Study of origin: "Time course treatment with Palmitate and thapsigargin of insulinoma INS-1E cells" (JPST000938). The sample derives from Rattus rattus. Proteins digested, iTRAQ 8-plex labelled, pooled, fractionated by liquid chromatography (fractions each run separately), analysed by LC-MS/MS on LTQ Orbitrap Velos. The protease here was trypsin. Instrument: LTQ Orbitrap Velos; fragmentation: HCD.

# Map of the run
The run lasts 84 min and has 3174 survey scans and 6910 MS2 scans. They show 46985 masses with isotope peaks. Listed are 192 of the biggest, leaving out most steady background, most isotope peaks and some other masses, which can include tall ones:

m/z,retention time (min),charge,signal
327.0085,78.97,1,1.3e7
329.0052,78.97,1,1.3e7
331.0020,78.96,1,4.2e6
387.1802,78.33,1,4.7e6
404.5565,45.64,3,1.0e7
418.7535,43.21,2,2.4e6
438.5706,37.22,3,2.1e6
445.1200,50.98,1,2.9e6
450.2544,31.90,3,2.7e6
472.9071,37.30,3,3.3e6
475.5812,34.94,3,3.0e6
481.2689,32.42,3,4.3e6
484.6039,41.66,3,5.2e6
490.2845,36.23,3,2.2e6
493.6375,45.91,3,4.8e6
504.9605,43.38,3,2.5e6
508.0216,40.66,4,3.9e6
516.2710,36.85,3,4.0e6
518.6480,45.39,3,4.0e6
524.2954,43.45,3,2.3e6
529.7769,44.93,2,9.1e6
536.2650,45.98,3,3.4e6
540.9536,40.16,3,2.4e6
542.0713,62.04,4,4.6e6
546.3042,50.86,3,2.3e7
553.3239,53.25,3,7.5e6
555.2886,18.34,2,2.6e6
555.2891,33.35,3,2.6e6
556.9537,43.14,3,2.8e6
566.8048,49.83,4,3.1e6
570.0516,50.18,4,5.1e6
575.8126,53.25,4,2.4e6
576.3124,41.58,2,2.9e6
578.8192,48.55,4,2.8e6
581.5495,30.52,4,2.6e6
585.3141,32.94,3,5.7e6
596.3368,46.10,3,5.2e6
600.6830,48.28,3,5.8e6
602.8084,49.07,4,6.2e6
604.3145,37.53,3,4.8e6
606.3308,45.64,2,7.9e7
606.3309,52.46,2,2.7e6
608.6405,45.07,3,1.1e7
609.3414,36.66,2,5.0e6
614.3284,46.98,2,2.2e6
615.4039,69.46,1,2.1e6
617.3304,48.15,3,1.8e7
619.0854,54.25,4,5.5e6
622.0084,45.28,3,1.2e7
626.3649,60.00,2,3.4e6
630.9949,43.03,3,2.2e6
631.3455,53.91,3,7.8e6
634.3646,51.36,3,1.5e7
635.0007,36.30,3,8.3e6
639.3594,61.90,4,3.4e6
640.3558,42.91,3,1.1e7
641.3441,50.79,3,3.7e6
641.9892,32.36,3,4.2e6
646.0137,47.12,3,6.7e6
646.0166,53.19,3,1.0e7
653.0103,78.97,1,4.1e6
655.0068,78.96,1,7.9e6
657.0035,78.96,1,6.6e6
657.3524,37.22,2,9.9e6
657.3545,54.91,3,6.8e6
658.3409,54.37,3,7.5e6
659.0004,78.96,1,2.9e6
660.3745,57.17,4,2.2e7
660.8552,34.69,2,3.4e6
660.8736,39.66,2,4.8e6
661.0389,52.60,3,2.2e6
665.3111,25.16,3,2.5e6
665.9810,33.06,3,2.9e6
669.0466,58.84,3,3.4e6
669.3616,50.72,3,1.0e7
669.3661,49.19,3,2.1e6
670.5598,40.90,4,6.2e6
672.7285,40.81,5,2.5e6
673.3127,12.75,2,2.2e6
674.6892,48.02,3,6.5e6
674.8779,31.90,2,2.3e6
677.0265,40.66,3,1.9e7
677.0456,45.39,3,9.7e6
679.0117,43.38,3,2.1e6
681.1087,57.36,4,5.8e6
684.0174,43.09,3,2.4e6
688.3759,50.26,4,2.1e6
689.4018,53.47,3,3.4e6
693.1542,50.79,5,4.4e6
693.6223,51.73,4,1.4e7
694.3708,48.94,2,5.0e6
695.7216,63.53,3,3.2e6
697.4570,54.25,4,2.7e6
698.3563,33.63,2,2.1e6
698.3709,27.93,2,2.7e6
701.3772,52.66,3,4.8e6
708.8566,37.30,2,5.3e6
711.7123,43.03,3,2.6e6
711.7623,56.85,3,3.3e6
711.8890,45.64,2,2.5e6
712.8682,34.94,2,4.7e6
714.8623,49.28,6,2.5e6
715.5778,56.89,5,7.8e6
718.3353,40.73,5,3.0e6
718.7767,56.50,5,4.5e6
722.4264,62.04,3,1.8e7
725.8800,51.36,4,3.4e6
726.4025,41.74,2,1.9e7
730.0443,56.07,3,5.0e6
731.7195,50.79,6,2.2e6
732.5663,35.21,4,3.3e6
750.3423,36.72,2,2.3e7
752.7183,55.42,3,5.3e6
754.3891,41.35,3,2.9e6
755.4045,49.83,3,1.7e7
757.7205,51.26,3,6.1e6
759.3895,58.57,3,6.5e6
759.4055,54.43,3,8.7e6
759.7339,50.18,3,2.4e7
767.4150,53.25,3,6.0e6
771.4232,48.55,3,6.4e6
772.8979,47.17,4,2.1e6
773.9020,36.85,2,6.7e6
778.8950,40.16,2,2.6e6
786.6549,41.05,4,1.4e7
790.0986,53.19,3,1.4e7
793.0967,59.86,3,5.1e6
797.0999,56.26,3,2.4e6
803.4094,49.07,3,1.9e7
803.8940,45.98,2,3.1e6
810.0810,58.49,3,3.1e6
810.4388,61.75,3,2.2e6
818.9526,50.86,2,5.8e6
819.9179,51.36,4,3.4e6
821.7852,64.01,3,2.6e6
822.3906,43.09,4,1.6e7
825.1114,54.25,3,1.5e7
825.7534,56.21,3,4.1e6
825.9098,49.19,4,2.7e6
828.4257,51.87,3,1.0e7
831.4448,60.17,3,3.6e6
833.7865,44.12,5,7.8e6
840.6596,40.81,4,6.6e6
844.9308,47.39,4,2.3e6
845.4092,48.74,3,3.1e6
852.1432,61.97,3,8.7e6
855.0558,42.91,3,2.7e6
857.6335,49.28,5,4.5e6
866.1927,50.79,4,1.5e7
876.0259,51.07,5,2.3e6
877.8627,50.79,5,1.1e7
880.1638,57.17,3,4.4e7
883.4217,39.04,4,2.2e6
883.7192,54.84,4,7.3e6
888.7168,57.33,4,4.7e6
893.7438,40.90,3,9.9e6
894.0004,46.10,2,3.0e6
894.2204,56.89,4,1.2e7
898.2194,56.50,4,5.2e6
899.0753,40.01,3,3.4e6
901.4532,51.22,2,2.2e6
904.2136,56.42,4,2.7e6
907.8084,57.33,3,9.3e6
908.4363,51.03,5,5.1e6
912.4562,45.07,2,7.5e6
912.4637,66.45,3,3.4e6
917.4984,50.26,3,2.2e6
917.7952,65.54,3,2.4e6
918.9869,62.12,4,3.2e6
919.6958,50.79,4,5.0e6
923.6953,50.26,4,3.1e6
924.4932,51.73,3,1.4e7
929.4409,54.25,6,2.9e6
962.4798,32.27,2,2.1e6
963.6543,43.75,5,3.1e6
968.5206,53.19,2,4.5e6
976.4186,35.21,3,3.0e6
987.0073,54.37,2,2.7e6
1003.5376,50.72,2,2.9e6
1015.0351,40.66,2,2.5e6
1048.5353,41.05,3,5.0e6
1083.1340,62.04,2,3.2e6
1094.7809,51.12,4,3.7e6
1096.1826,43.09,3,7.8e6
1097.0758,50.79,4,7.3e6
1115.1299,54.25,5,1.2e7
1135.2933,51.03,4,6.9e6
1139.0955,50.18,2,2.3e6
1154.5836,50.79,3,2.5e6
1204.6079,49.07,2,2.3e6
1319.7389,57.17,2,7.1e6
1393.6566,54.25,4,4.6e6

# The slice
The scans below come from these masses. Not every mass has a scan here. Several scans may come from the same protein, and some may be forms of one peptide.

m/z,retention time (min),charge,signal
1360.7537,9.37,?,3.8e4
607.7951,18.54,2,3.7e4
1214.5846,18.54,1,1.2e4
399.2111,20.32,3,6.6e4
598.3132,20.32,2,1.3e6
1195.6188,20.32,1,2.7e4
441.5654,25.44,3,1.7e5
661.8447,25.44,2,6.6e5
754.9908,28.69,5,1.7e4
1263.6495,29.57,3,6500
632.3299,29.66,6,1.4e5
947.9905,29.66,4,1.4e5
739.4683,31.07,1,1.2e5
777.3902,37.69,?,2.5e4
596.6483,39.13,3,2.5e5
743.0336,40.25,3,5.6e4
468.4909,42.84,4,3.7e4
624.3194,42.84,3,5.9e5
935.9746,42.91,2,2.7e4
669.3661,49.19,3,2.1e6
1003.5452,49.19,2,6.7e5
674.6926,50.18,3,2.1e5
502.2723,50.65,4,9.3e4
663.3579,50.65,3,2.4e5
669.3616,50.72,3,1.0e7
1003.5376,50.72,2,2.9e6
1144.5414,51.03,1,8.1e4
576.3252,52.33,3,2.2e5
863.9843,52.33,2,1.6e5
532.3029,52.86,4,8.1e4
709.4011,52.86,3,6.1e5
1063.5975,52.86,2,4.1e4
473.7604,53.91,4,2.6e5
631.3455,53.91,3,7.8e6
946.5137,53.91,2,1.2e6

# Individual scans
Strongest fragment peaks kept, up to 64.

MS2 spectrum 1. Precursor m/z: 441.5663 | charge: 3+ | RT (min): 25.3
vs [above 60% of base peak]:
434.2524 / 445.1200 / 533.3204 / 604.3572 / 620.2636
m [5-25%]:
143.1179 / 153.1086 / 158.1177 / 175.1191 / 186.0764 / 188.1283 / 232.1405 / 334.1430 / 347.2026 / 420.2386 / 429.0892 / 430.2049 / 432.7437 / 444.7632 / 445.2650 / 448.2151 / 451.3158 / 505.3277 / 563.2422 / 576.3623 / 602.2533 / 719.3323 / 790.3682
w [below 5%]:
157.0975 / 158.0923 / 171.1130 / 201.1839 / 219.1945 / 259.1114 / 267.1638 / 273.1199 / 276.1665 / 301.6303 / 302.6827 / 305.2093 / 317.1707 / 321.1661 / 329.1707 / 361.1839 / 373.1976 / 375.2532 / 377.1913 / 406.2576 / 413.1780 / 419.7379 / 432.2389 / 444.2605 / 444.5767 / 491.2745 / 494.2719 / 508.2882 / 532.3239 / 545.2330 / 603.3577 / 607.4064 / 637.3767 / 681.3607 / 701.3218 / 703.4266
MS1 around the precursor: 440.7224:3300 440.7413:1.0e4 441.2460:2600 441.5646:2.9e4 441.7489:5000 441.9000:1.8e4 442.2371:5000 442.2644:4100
Top candidate: [+304.2054]-EVAVGDSEGR
Match probability: 99%
Source protein: Cytoplasmic dynein 1 intermediate chain 1 (Dync1i1, Q63100, Rattus norvegicus)
Explained peaks:
* 143.1179 = int. VA-CO
* 157.0975 = int. VG
* 158.0923 = y1-NH3
* 171.1130 = int. VA
* 175.1191 = y1
* 232.1405 = y2
* 273.1199 = y5-H2O(2+)
* 301.6303 = y6-H2O(2+)
* 305.2093 = intact tag
* 361.1839 = y3
* 406.2576 = a1
* 430.2049 = y4-H2O
* 434.2524 = b1
* 448.2151 = y4
* 505.3277 = a2
* 533.3204 = b2
* 545.2330 = y5-H2O
* 563.2422 = y5
* 576.3623 = a3
* 602.2533 = y6-H2O
* 604.3572 = b3
* 620.2636 = y6
* 701.3218 = y7-H2O
* 703.4266 = b4
* 719.3323 = y7
* 790.3682 = y8

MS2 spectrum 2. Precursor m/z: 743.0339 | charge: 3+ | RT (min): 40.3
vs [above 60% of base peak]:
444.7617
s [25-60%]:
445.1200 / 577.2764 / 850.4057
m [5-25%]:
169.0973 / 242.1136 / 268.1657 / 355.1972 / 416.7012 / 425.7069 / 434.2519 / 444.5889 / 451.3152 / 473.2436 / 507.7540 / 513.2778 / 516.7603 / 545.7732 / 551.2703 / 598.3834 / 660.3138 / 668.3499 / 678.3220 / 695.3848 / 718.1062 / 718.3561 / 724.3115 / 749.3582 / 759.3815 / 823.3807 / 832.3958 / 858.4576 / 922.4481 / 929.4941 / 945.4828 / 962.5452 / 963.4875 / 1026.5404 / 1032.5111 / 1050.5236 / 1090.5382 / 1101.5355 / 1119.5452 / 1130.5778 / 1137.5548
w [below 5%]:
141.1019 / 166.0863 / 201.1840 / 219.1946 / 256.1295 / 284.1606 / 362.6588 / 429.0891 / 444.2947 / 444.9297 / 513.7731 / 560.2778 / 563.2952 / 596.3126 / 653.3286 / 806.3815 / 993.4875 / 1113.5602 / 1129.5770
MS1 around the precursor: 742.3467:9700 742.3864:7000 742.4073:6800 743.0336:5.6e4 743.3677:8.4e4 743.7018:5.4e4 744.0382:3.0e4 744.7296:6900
Top candidate: [+304.2054]-EEDATLSSPAVVM[+15.9949]PTM[+15.9949]GR
Match probability: 99%
Source protein: Methylmalonate-semialdehyde/malonate-semialdehyde dehydrogenase [acylating], mitochondrial (Aldh6a1, Q02253, Rattus norvegicus)
Explained peaks:
* 256.1295 = int. SPA
* 268.1657 = int. PAV
* 355.1972 = int. SPAV
* 362.6588 = y6(2+)
* 434.2519 = b1
* 513.2778 = y5-CH4SO
* 513.7731 = y10-CH4SO(2+)
* 545.7732 = y10(2+)
* 563.2952 = b2
* 577.2764 = y5
* 660.3138 = b3-H2O
* 678.3220 = b3
* 724.3115 = y6
* 749.3582 = b4
* 759.3815 = y7-CH4SO
* 823.3807 = y7
* 832.3958 = b5-H2O
* 850.4057 = b5
* 858.4576 = y8-CH4SO
* 922.4481 = y8
* 929.4941 = y9-CH4SO
* 945.4828 = b6-H2O
* 963.4875 = b6
* 993.4875 = y9
* 1026.5404 = y10-CH4SO
* 1032.5111 = b7-H2O
* 1050.5236 = b7
* 1090.5382 = y10
* 1113.5602 = y11-CH4SO
* 1119.5452 = b8-H2O
* 1137.5548 = b8

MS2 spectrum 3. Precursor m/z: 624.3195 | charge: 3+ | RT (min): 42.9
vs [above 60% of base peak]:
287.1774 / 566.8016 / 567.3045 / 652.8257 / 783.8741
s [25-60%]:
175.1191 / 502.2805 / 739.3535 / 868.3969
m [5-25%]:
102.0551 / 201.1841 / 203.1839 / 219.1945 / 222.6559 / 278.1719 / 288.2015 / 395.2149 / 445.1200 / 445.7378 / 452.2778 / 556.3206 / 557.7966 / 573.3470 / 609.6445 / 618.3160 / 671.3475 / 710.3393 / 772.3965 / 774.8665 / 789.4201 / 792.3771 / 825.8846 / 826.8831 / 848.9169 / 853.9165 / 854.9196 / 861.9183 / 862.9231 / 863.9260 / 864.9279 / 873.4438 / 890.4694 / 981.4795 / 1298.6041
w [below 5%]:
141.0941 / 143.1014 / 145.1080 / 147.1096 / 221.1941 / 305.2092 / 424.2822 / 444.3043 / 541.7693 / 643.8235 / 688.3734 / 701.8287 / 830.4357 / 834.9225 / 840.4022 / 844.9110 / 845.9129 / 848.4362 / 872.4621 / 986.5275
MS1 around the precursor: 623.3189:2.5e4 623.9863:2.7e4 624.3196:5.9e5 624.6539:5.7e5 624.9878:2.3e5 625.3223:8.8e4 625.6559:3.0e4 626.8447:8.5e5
Top candidate: [+304.2054]-FDGDELTTDERIR
Match probability: 99%
Source protein: Zinc finger ZZ-type and EF-hand domain containing 1 (Zzef1, D3ZG78, Rattus norvegicus)
Explained peaks:
* 102.0551 = imm(E)
* 175.1191 = y1
* 222.6559 = y3(2+)
* 278.1719 = y4-H2O(2+)
* 287.1774 = y4(2+)
* 288.2015 = y2
* 305.2092 = intact tag
* 395.2149 = y6(2+)
* 424.2822 = a1
* 444.3043 = y3
* 445.7378 = y7(2+)
* 452.2778 = b1
* 502.2805 = y8(2+)
* 556.3206 = y4-NH3
* 557.7966 = y9-H2O(2+)
* 566.8016 = y9(2+)
* 567.3045 = b2
* 573.3470 = y4
* 618.3160 = p-H2O(3+)
* 643.8235 = y11-H2O(2+)
* 652.8257 = y11(2+)
* 671.3475 = y5-NH3
* 688.3734 = y5
* 701.8287 = y12-NH3(2+)
* 710.3393 = y12(2+)
* 739.3535 = b4
* 772.3965 = y6-NH3
* 789.4201 = y6
* 792.3771 = b11(2+)
* 840.4022 = b12-NH3(2+)
* 848.9169 = b12(2+)
* 868.3969 = b5
* 872.4621 = y7-H2O
* 873.4438 = y7-NH3
* 890.4694 = y7
* 981.4795 = b6
* 986.5275 = y8-NH3
* 1298.6041 = b9

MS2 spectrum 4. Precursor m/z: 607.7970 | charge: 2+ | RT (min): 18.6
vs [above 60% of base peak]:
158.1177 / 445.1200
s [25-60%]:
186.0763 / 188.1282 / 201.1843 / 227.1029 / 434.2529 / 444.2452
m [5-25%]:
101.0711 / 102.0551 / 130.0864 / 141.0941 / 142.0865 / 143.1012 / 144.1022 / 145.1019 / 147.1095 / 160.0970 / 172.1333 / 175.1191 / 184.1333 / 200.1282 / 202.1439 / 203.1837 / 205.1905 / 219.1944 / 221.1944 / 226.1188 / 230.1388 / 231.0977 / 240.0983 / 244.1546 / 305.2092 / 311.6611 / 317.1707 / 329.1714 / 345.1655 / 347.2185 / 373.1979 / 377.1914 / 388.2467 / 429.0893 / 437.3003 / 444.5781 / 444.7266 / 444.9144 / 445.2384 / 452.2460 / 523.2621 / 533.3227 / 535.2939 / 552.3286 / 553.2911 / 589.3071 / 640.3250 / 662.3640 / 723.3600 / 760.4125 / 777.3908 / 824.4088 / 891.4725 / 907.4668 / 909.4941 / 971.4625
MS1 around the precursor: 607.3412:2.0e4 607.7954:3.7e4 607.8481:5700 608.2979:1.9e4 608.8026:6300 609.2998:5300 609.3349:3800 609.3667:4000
Top candidate: [+304.2054]-M[+15.9949]TSTTEQP
Match probability: 90%
Source protein: Neurabin-1 (Ppp1r9a, O35867, Rattus norvegicus)
Explained peaks:
* 101.0711 = imm(Q)
* 102.0551 = imm(E)
* 226.1188 = y2-H2O
* 227.1029 = y2-NH3
* 305.2092 = intact tag
* 452.2460 = b1
* 535.2939 = b2-H2O
* 553.2911 = b2
* 640.3250 = b3
* 723.3600 = b4-H2O
* 824.4088 = b5-H2O
* 907.4668 = b6-CH4SO
* 971.4625 = b6

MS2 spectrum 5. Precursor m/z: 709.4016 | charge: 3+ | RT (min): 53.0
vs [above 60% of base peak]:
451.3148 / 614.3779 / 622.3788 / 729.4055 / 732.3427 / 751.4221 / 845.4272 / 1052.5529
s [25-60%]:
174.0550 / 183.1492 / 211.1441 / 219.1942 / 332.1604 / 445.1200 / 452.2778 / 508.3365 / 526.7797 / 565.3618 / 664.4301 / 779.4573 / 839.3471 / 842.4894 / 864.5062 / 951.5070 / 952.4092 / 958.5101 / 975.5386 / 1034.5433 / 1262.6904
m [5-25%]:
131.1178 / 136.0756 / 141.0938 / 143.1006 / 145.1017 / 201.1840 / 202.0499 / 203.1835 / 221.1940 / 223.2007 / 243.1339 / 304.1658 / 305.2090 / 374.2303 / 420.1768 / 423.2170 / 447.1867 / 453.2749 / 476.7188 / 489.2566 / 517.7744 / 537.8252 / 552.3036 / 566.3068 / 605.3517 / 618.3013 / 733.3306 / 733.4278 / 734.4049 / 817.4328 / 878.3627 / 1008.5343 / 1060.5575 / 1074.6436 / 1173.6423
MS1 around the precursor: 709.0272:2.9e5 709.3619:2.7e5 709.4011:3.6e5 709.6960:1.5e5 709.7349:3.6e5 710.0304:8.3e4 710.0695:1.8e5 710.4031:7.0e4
Top candidate: [+304.2054]-FIVDGDTPLIENGK[+304.2054]
Match probability: 99%
Source protein: Unconventional myosin-Id (Myo1d, Q63357, Rattus norvegicus)
Explained peaks:
* 305.2090 = intact tag
* 451.3148 = y1
* 452.2778 = b1
* 453.2749 = int. PLIE
* 508.3365 = y2
* 537.8252 = y7(2+)
* 565.3618 = b2
* 605.3517 = y3-NH3
* 622.3788 = y3
* 664.4301 = b3
* 734.4049 = y4-NH3
* 751.4221 = y4
* 779.4573 = b4
* 864.5062 = y5
* 951.5070 = b6
* 1034.5433 = b7-H2O
* 1052.5529 = b7
* 1074.6436 = y7
* 1262.6904 = b9

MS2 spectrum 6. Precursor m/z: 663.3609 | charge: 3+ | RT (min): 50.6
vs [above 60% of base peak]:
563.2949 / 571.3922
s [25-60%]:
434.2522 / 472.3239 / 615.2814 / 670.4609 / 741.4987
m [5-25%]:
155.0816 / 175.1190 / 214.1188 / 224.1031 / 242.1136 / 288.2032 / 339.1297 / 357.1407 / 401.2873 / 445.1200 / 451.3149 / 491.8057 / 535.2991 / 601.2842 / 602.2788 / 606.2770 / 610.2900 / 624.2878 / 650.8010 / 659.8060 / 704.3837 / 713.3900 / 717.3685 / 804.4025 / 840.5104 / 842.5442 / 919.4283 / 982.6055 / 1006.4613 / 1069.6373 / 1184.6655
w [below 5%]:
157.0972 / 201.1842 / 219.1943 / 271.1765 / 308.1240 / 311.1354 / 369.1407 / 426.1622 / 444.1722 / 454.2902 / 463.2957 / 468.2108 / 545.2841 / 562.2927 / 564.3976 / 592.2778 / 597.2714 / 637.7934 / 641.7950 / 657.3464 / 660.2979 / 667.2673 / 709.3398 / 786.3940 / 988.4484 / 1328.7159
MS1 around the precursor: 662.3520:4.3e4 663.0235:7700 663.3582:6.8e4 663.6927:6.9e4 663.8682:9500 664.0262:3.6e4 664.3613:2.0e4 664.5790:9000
Top candidate: [+304.2054]-EEPGSDSGT[-18.0106]TAVVALIR
Match probability: 85%
Competing matches: something unlisted (prob. 15%)
Source protein: Protein phosphatase 1G (Ppm1g, F1LNI5, Rattus norvegicus)
Explained peaks:
* 155.0816 = int. PG
* 175.1190 = y1
* 224.1031 = int. PGS-H2O
* 242.1136 = int. PGS
* 271.1765 = y2-NH3
* 288.2032 = y2
* 357.1407 = int. PGSD
* 401.2873 = y3
* 434.2522 = b1
* 444.1722 = int. PGSDS
* 454.2902 = y9-H2O(2+)
* 463.2957 = y9(2+)
* 472.3239 = y4
* 491.8057 = y10(2+)
* 535.2991 = a2
* 545.2841 = b2-H2O
* 563.2949 = b2
* 571.3922 = y5
* 670.4609 = y6
* 704.3837 = y15-H2O(2+)
* 713.3900 = y15(2+)
* 717.3685 = b4
* 741.4987 = y7
* 786.3940 = b5-H2O
* 804.4025 = b5
* 842.5442 = y8
* 919.4283 = b6
* 982.6055 = y10
* 988.4484 = b7-H2O
* 1006.4613 = b7
* 1069.6373 = y11
* 1184.6655 = y12
* 1328.7159 = y14

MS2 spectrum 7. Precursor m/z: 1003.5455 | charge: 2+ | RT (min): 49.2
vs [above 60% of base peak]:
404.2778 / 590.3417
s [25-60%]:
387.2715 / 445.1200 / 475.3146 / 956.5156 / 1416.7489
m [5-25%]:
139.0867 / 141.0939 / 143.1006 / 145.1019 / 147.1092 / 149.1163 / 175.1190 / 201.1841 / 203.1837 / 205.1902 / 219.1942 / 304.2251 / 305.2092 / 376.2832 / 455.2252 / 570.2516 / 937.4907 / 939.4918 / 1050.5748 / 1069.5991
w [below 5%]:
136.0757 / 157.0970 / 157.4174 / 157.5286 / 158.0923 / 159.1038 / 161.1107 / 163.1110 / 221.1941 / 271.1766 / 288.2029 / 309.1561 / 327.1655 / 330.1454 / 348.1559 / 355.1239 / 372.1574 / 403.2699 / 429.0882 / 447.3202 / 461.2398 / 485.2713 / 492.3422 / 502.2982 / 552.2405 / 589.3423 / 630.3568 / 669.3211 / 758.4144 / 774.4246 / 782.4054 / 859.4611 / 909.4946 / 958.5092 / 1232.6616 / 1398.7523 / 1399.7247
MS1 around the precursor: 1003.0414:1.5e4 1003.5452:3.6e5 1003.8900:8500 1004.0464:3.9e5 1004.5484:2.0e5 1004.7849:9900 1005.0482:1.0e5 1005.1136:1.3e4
Top candidate: [+304.2054]-VADPSYLPTQQDVLR
Match probability: 99%
Source protein: Guanine nucleotide-binding protein G(q) subunit alpha (Gnaq, P82471, Rattus norvegicus)
Explained peaks:
* 136.0757 = imm(Y)
* 158.0923 = y1-NH3
* 175.1190 = y1
* 271.1766 = y2-NH3
* 288.2029 = y2
* 305.2092 = intact tag
* 309.1561 = int. PTQ-H2O
* 327.1655 = int. PTQ
* 330.1454 = int. PSY-H2O
* 348.1559 = int. PSY
* 376.2832 = a1
* 387.2715 = y3
* 404.2778 = b1
* 447.3202 = a2
* 455.2252 = int. PTQQ
* 461.2398 = int. PSYL
* 475.3146 = b2
* 485.2713 = y4-NH3
* 502.2982 = y4
* 570.2516 = int. PTQQD
* 590.3417 = b3
* 630.3568 = y5
* 669.3211 = int. PTQQDV
* 758.4144 = y6
* 774.4246 = b5
* 859.4611 = y7
* 909.4946 = a6
* 937.4907 = b6
* 939.4918 = y8-NH3
* 956.5156 = y8
* 1050.5748 = b7
* 1069.5991 = y9
* 1232.6616 = y10
* 1399.7247 = y12-NH3
* 1416.7489 = y12

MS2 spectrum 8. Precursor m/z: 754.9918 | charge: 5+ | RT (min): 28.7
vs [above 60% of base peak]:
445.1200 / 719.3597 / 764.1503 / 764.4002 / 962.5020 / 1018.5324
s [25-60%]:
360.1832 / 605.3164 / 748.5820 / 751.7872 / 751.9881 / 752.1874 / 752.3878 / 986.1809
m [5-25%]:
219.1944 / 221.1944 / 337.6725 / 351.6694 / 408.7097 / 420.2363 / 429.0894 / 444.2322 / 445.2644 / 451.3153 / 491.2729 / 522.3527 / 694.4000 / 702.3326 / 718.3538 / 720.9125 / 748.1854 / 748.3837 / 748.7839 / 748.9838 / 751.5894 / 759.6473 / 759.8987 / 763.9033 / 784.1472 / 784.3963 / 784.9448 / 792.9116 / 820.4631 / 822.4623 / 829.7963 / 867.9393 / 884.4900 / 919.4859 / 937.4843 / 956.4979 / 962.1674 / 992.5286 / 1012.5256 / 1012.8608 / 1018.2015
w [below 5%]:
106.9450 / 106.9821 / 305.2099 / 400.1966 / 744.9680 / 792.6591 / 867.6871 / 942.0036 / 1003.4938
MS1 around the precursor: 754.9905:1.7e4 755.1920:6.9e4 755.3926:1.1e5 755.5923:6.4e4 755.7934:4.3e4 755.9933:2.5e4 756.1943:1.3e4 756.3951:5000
Top candidate: [+304.2054]-DANNPAENGD[-18.0106]AK[+304.2054]TDQAQK[+304.2054]ADGAGDAK[+304.2054]
Match probability: 40%
Competing matches: [+304.2054]-DANNPAENGDAK[+304.2054]T[-18.0106]DQAQK[+304.2054]ADGAGDAK[+304.2054] (prob. 25%); [+304.2054]-DANNPAE[-18.0106]NGDAK[+304.2054]TDQAQK[+304.2054]ADGAGDAK[+304.2054] (prob. 15%); [+304.2054]-DANNPAENGDAK[+304.2054]TD[-18.0106]QAQK[+304.2054]ADGAGDAK[+304.2054] (prob. 5%); something unlisted (prob. 15%)
Source protein: Non-histone chromosomal protein HMG-17 (ENSRNOG00000068549, A0A8I6AC51, Rattus norvegicus)
Explained peaks (first sequence):
* 305.2099 = intact tag
* 420.2363 = b1
* 451.3153 = y1
* 491.2729 = b2
* 522.3527 = y2
* 605.3164 = b3
* 694.4000 = y4
* 702.3326 = b4-NH3
* 719.3597 = b4
* 720.9125 = y9(2+)
* 751.5894 = p-NH3(5+)
* 751.7872 = p-NH3(5+) 13C
* 751.9881 = p-NH3(5+) 13C2
* 752.1874 = p-NH3(5+) 13C3
* 784.9448 = y10(2+)
* 820.4631 = y11(2+)
* 822.4623 = y6
* 829.7963 = y16(3+)
* 884.4900 = y12(2+)
* 937.4843 = y7
* 942.0036 = y13(2+)
* 962.1674 = y20(3+)
* 992.5286 = y14(2+)
* 1018.2015 = y22(3+)

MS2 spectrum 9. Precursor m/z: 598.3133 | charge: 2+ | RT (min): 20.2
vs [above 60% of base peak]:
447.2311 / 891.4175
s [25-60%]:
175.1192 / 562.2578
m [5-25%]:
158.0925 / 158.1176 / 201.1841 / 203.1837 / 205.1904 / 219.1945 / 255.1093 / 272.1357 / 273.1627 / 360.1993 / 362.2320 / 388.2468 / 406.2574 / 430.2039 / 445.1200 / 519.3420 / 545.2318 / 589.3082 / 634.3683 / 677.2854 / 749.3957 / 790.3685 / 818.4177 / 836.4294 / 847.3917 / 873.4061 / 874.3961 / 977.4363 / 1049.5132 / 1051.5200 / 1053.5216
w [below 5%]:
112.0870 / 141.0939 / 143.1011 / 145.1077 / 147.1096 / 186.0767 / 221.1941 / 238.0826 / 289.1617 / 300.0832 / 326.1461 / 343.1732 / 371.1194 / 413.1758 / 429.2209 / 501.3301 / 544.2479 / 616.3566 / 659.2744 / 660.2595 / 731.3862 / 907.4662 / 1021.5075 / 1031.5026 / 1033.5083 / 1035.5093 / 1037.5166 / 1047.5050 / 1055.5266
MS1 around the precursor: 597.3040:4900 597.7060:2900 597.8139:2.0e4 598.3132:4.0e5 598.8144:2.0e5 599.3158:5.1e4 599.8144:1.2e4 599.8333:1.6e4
Top candidate: [+304.2054]-TLDDSANR
Match probability: 99%
Source protein: Adenylosuccinate lyase (Adsl, A6HSY1, Rattus norvegicus)
Explained peaks:
* 112.0870 = imm(R-NH3)
* 158.0925 = y1-NH3
* 175.1192 = y1
* 272.1357 = y2-NH3
* 289.1617 = y2
* 343.1732 = y3-NH3
* 360.1993 = y3
* 406.2574 = b1
* 429.2209 = y4-H2O
* 430.2039 = y4-NH3
* 447.2311 = y4
* 501.3301 = b2-H2O
* 519.3420 = b2
* 544.2479 = y5-H2O
* 545.2318 = y5-NH3
* 562.2578 = y5
* 589.3082 = p-H2O(2+)
* 616.3566 = b3-H2O
* 634.3683 = b3
* 659.2744 = y6-H2O
* 660.2595 = y6-NH3
* 677.2854 = y6
* 731.3862 = b4-H2O
* 749.3957 = b4
* 790.3685 = y7
* 818.4177 = b5-H2O
* 836.4294 = b5
* 907.4662 = b6
* 1021.5075 = b7

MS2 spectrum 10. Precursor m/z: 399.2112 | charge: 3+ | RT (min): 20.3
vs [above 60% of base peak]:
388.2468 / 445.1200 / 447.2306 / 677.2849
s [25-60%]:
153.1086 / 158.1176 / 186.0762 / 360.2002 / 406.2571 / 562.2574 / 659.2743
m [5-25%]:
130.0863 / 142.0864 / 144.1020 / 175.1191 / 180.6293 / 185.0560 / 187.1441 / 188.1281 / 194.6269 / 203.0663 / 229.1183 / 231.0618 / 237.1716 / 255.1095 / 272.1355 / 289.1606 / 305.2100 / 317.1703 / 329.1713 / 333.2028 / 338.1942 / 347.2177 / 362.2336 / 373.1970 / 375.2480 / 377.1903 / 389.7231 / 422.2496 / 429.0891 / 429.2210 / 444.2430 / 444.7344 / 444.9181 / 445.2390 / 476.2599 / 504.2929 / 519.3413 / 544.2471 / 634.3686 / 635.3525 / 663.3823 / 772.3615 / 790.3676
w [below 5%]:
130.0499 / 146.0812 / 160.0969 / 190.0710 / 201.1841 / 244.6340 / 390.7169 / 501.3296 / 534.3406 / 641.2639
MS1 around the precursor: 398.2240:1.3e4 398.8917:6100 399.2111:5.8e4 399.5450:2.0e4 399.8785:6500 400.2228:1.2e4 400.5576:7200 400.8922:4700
The same neutral mass as scan 9, at another charge and at about the same time. Shared peaks include that scan's b3, y1, y2, y3, y4, y5, y6 and y7.
Top candidate: [+304.2054]-TLDDSANR
Match probability: 99%
Source protein: Adenylosuccinate lyase (Adsl, A6HSY1, Rattus norvegicus)
Explained peaks:
* 175.1191 = y1
* 272.1355 = y2-NH3
* 289.1606 = y2
* 305.2100 = intact tag
* 360.2002 = y3
* 406.2571 = b1
* 429.2210 = y4-H2O
* 447.2306 = y4
* 501.3296 = b2-H2O
* 519.3413 = b2
* 544.2471 = y5-H2O
* 562.2574 = y5
* 634.3686 = b3
* 659.2743 = y6-H2O
* 677.2849 = y6
* 772.3615 = y7-H2O
* 790.3676 = y7

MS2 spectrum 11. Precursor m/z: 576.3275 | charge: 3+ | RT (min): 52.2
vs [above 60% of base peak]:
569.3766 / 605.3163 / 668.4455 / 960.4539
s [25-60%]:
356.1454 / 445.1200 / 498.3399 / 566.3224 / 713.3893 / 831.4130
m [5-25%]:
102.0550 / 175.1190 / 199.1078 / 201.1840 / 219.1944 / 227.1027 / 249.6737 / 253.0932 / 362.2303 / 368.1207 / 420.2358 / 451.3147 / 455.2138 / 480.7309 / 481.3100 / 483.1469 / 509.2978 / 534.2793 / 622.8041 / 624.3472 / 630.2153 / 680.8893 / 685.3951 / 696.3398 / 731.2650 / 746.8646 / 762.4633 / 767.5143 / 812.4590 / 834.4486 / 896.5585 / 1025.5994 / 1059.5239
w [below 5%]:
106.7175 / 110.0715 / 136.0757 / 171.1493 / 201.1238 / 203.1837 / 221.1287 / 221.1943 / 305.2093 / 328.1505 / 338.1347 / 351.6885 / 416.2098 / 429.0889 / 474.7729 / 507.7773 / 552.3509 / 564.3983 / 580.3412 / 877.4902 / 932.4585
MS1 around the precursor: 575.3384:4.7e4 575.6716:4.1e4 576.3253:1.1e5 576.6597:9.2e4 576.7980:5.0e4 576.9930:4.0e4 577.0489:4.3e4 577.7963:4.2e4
Top candidate: [+304.2054]-DGGAPEEVVAPLLR
Match probability: 99%
Source protein: Tubulin polyglutamylase complex subunit 1 (Tpgs1, D4A463, Rattus norvegicus)
Explained peaks:
* 102.0550 = imm(E)
* 175.1190 = y1
* 199.1078 = int. PE-CO
* 227.1027 = int. PE
* 249.6737 = y4(2+)
* 305.2093 = intact tag
* 338.1347 = int. PEE-H2O
* 356.1454 = int. PEE
* 420.2358 = b1
* 455.2138 = int. PEEV
* 481.3100 = y4-NH3
* 498.3399 = y4
* 534.2793 = b3
* 552.3509 = y5-NH3
* 569.3766 = y5
* 605.3163 = b4
* 668.4455 = y6
* 767.5143 = y7
* 831.4130 = b6
* 896.5585 = y8
* 932.4585 = a7
* 960.4539 = b7
* 1025.5994 = y9
* 1059.5239 = b8

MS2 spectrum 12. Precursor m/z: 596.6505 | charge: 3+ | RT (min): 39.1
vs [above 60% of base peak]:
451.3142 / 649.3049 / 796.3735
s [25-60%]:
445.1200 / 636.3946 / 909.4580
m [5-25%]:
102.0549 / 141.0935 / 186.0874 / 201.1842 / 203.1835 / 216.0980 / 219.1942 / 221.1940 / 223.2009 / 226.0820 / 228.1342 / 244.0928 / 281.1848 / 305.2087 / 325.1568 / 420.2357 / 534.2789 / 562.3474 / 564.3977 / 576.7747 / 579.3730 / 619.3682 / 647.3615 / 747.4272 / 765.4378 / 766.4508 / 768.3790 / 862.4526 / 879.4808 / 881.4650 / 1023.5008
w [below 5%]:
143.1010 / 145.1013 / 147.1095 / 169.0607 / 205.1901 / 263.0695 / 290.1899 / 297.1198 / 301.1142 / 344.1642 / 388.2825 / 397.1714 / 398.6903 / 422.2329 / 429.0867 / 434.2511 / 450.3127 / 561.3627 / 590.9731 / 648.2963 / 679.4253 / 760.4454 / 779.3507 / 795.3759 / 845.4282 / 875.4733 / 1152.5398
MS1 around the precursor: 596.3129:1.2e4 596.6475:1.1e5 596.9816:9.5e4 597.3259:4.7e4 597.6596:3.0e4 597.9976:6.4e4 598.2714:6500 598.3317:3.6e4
Top candidate: [+304.2054]-DNDFINEGQK[+304.2054]
Match probability: 50%
Competing matches: [+304.2054]-DNDFLNEGQK[+304.2054] (prob. 50%)
Source protein: Phosphatidylinositol 5-phosphate 4-kinase type-2 alpha (Pip4k2a, Q9R0I8, Rattus norvegicus) (or a close relative)
Explained peaks (first sequence):
* 102.0549 = imm(E)
* 186.0874 = int. GQ
* 216.0980 = int. NE-CO
* 226.0820 = int. NE-H2O
* 228.1342 = int. IN
* 244.0928 = int. NE
* 290.1899 = y2(2+)
* 301.1142 = int. NEG
* 305.2087 = intact tag
* 420.2357 = b1
* 451.3142 = y1
* 534.2789 = b2
* 561.3627 = y2-H2O
* 562.3474 = y2-NH3
* 579.3730 = y2
* 590.9731 = p-NH3(3+)
* 619.3682 = y3-NH3
* 636.3946 = y3
* 649.3049 = b3
* 747.4272 = y4-H2O
* 765.4378 = y4
* 766.4508 = y4 13C
* 768.3790 = a4
* 779.3507 = b4-NH3
* 796.3735 = b4
* 862.4526 = y5-NH3
* 879.4808 = y5
* 881.4650 = a5
* 909.4580 = b5
* 1023.5008 = b6
* 1152.5398 = b7

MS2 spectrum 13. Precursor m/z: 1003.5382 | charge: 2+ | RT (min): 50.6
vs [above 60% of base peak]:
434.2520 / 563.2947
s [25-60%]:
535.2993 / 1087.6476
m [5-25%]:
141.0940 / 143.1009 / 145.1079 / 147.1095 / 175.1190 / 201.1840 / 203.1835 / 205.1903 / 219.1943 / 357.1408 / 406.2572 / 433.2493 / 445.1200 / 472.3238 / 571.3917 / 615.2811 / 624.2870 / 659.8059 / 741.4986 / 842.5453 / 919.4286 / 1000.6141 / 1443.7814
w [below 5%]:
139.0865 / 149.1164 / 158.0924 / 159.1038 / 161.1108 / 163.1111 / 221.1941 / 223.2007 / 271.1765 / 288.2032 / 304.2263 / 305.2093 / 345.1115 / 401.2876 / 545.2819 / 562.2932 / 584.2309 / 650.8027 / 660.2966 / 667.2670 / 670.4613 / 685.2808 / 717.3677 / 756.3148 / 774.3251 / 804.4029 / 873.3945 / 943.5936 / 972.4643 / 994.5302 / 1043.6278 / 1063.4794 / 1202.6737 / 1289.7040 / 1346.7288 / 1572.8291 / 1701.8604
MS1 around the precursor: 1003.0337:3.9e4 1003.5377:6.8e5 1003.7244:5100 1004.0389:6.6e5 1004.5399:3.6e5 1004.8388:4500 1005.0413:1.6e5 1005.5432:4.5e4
Relative to scan 6, this peptide measures about 18.00 Da heavier. Shared peaks include scan 6's y1, y2, y3, y4, y5, y6, y7 and y8. Shifted by that mass: scan 6's y10 to 1000.6141, y11 to 1087.6476, y12 to 1202.6737, y14 to 1346.7288.
Top candidate: [+304.2054]-EEPGSDSGTTAVVALIR
Match probability: 99%
Source protein: Protein phosphatase 1G (Ppm1g, F1LNI5, Rattus norvegicus)
Explained peaks:
* 158.0924 = y1-NH3
* 175.1190 = y1
* 271.1765 = y2-NH3
* 288.2032 = y2
* 305.2093 = intact tag
* 357.1408 = int. PGSD
* 401.2876 = y3
* 406.2572 = a1
* 434.2520 = b1
* 472.3238 = y4
* 535.2993 = a2
* 545.2819 = b2-H2O
* 563.2947 = b2
* 571.3917 = y5
* 670.4613 = y6
* 717.3677 = b4
* 741.4986 = y7
* 804.4029 = b5
* 842.5453 = y8
* 919.4286 = b6
* 943.5936 = y9
* 994.5302 = p-H2O(2+)
* 1000.6141 = y10
* 1063.4794 = b8
* 1087.6476 = y11
* 1202.6737 = y12
* 1289.7040 = y13
* 1346.7288 = y14
* 1443.7814 = y15
* 1572.8291 = y16

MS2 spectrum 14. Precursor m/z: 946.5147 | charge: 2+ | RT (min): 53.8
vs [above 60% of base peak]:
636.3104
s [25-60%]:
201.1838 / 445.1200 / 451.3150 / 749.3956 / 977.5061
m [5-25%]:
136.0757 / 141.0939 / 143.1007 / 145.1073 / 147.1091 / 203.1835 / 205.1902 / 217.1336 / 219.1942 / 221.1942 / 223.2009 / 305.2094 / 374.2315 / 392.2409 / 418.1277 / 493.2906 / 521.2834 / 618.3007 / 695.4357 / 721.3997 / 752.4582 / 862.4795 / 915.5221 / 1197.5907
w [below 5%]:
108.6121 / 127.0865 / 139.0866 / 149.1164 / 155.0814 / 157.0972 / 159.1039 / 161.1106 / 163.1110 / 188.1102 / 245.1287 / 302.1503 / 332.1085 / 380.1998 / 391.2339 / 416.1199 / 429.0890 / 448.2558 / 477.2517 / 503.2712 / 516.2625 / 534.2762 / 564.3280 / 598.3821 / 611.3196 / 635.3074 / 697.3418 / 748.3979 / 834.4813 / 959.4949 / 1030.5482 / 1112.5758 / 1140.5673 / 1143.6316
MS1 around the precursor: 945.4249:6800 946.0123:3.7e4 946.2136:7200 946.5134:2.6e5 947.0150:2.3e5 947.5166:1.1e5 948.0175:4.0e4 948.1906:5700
Top candidate: [+304.2054]-SEDILDYGPFK[+304.2054]
Match probability: 99%
Source protein: Dolichyl-diphosphooligosaccharide--protein glycosyltransferase subunit 1 (Rpn1, P07153, Rattus norvegicus)
Explained peaks:
* 127.0865 = int. GP-CO
* 136.0757 = imm(Y)
* 155.0814 = int. GP
* 217.1336 = int. PF-CO
* 245.1287 = int. PF
* 302.1503 = int. GPF
* 305.2094 = intact tag
* 392.2409 = b1
* 451.3150 = y1
* 493.2906 = a2
* 503.2712 = b2-H2O
* 521.2834 = b2
* 598.3821 = y2
* 618.3007 = b3-H2O
* 636.3104 = b3
* 695.4357 = y3
* 721.3997 = a4
* 749.3956 = b4
* 752.4582 = y4
* 834.4813 = a5
* 862.4795 = b5
* 915.5221 = y5
* 959.4949 = b6-H2O
* 977.5061 = b6
* 1030.5482 = y6
* 1112.5758 = a7
* 1140.5673 = b7
* 1143.6316 = y7
* 1197.5907 = b8

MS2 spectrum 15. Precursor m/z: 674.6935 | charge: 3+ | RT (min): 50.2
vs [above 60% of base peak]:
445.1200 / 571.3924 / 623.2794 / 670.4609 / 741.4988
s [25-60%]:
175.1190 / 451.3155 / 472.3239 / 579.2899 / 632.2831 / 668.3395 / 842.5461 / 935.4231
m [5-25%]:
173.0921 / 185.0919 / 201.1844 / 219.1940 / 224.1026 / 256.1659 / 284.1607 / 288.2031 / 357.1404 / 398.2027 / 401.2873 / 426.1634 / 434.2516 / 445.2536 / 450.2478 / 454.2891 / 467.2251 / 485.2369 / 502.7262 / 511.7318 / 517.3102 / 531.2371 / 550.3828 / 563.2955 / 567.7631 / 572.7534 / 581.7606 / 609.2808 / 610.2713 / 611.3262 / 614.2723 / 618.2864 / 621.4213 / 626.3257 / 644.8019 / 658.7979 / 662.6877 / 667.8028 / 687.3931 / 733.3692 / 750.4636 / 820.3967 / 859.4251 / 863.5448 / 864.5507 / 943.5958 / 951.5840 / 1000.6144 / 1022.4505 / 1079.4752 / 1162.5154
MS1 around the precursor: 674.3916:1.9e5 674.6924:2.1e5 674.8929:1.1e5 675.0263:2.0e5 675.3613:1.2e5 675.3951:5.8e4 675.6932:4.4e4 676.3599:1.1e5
Against scan 13, the neutral mass is about 16.00 Da heavier. Shared peaks include scan 13's y3, y4, y5, y6, y7, y8, y9 and y10. Shifted by that mass: scan 13's b4 to 733.3692, b5 to 820.3967, b6 to 935.4231, b8 to 1079.4752.
Top candidate: [+304.2054]-EEP[+15.9949]GSDSGTTAVVALIR
Match probability: 60%
Competing matches: something unlisted (prob. 40%)
Source protein: Protein phosphatase 1G (Ppm1g, F1LNI5, Rattus norvegicus), if the peptide is right
Explained peaks:
* 173.0921 = int. TA
* 175.1190 = y1
* 288.2031 = y2
* 401.2873 = y3
* 434.2516 = b1
* 472.3239 = y4
* 563.2955 = b2
* 571.3924 = y5
* 670.4609 = y6
* 733.3692 = b4
* 741.4988 = y7
* 820.3967 = b5
* 842.5461 = y8
* 935.4231 = b6
* 943.5958 = y9
* 1000.6144 = y10
* 1022.4505 = b7
* 1079.4752 = b8
* 1162.5154 = b9-H2O

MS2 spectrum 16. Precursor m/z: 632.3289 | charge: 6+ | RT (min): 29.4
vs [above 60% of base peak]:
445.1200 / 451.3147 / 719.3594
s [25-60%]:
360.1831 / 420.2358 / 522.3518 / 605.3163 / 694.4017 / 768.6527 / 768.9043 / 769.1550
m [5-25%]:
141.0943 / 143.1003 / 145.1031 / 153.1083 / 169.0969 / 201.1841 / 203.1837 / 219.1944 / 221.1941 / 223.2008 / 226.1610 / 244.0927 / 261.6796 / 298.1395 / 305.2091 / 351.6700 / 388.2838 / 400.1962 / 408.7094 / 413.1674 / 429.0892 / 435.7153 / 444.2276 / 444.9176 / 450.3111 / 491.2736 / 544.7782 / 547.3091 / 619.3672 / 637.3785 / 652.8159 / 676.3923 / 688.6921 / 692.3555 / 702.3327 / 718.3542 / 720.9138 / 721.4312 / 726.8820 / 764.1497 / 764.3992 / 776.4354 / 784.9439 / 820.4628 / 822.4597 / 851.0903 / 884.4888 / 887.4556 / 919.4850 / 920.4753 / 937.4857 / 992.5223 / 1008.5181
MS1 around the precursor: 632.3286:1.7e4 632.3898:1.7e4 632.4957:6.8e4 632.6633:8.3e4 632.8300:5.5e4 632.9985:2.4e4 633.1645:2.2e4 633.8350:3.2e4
Top candidate: [+304.2054]-DANNPAENGDAK[+304.2054]TDQAQK[+304.2054]ADGAGDAK[+304.2054]
Match probability: 90%
Source protein: Non-histone chromosomal protein HMG-17 (ENSRNOG00000068549, A0A8I6AC51, Rattus norvegicus)
Explained peaks:
* 169.0969 = int. PA
* 226.1610 = y1(2+)
* 244.0927 = int. EN
* 261.6796 = y2(2+)
* 298.1395 = int. PAE
* 305.2091 = intact tag
* 420.2358 = b1
* 451.3147 = y1
* 491.2736 = b2
* 522.3518 = y2
* 547.3091 = y11(3+)
* 605.3163 = b3
* 619.3672 = y3-H2O
* 637.3785 = y3
* 676.3923 = y4-H2O
* 694.4017 = y4
* 702.3327 = b4-NH3
* 719.3594 = b4
* 720.9138 = y9(2+)
* 776.4354 = y10-NH3(2+)
* 784.9439 = y10(2+)
* 820.4628 = y11(2+)
* 822.4597 = y6
* 884.4888 = y12(2+)
* 887.4556 = b6
* 937.4857 = y7
* 992.5223 = y14(2+)
* 1008.5181 = y8

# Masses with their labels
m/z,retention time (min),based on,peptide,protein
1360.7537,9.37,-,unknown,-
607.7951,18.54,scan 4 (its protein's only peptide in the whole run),[+304.2054]-M[+15.9949]TSTTEQP,Ppp1r9a (rests on one peptide)
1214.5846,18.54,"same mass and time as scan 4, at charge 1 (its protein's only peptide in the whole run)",[+304.2054]-M[+15.9949]TSTTEQP,Ppp1r9a (rests on one peptide)
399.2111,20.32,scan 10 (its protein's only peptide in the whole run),[+304.2054]-TLDDSANR,Adsl (rests on one peptide)
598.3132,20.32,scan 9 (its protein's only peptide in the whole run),[+304.2054]-TLDDSANR,Adsl (rests on one peptide)
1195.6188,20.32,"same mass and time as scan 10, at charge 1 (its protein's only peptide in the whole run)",[+304.2054]-TLDDSANR,Adsl (rests on one peptide)
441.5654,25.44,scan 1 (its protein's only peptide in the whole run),[+304.2054]-EVAVGDSEGR,Dync1i1 (rests on one peptide)
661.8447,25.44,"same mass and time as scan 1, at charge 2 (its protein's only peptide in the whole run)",[+304.2054]-EVAVGDSEGR,Dync1i1 (rests on one peptide)
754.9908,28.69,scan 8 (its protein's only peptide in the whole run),[+304.2054]-DANNPAENGD[-18.0106]AK[+304.2054]TDQAQK[+304.2054]ADGAGDAK[+304.2054] (site uncertain),Non-histone chromosomal protein HMG-17 (A0A8I6AC51) (rests on one peptide)
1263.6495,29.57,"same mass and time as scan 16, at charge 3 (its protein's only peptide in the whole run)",[+304.2054]-DANNPAENGDAK[+304.2054]TDQAQK[+304.2054]ADGAGDAK[+304.2054],Non-histone chromosomal protein HMG-17 (A0A8I6AC51) (rests on one peptide)
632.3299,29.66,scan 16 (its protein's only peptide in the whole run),[+304.2054]-DANNPAENGDAK[+304.2054]TDQAQK[+304.2054]ADGAGDAK[+304.2054],Non-histone chromosomal protein HMG-17 (A0A8I6AC51) (rests on one peptide)
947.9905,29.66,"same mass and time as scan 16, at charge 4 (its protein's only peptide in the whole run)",[+304.2054]-DANNPAENGDAK[+304.2054]TDQAQK[+304.2054]ADGAGDAK[+304.2054],Non-histone chromosomal protein HMG-17 (A0A8I6AC51) (rests on one peptide)
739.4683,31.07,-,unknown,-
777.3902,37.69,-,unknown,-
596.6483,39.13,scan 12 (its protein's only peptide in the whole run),[+304.2054]-DNDFINEGQK[+304.2054] (I or L uncertain),Pip4k2a (or a close relative) (rests on one peptide)
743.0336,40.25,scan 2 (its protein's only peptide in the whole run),[+304.2054]-EEDATLSSPAVVM[+15.9949]PTM[+15.9949]GR,Aldh6a1 (rests on one peptide)
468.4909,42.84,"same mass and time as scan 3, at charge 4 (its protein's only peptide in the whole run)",[+304.2054]-FDGDELTTDERIR,Zzef1 (rests on one peptide)
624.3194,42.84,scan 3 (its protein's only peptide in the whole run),[+304.2054]-FDGDELTTDERIR,Zzef1 (rests on one peptide)
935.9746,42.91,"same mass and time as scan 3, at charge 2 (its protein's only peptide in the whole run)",[+304.2054]-FDGDELTTDERIR,Zzef1 (rests on one peptide)
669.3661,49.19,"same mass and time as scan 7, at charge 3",[+304.2054]-VADPSYLPTQQDVLR,Gnaq
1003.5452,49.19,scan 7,[+304.2054]-VADPSYLPTQQDVLR,Gnaq
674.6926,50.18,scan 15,[+304.2054]-EEP[+15.9949]GSDSGTTAVVALIR (uncertain),"Ppm1g, if the peptide is right"
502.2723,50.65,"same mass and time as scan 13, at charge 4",[+304.2054]-EEPGSDSGTTAVVALIR,Ppm1g
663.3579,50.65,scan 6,[+304.2054]-EEPGSDSGT[-18.0106]TAVVALIR,Ppm1g
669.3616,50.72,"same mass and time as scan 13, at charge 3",[+304.2054]-EEPGSDSGTTAVVALIR,Ppm1g
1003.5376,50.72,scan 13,[+304.2054]-EEPGSDSGTTAVVALIR,Ppm1g
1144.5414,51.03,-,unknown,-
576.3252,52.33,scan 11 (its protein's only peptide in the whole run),[+304.2054]-DGGAPEEVVAPLLR,Tpgs1 (rests on one peptide)
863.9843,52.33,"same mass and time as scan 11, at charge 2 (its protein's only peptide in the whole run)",[+304.2054]-DGGAPEEVVAPLLR,Tpgs1 (rests on one peptide)
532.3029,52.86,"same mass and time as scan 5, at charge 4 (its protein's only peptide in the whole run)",[+304.2054]-FIVDGDTPLIENGK[+304.2054],Myo1d (rests on one peptide)
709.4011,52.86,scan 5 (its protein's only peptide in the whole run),[+304.2054]-FIVDGDTPLIENGK[+304.2054],Myo1d (rests on one peptide)
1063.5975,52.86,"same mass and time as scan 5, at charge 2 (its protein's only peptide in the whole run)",[+304.2054]-FIVDGDTPLIENGK[+304.2054],Myo1d (rests on one peptide)
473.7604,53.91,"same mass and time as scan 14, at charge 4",[+304.2054]-SEDILDYGPFK[+304.2054],Rpn1
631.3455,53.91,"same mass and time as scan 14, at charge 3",[+304.2054]-SEDILDYGPFK[+304.2054],Rpn1
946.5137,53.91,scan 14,[+304.2054]-SEDILDYGPFK[+304.2054],Rpn1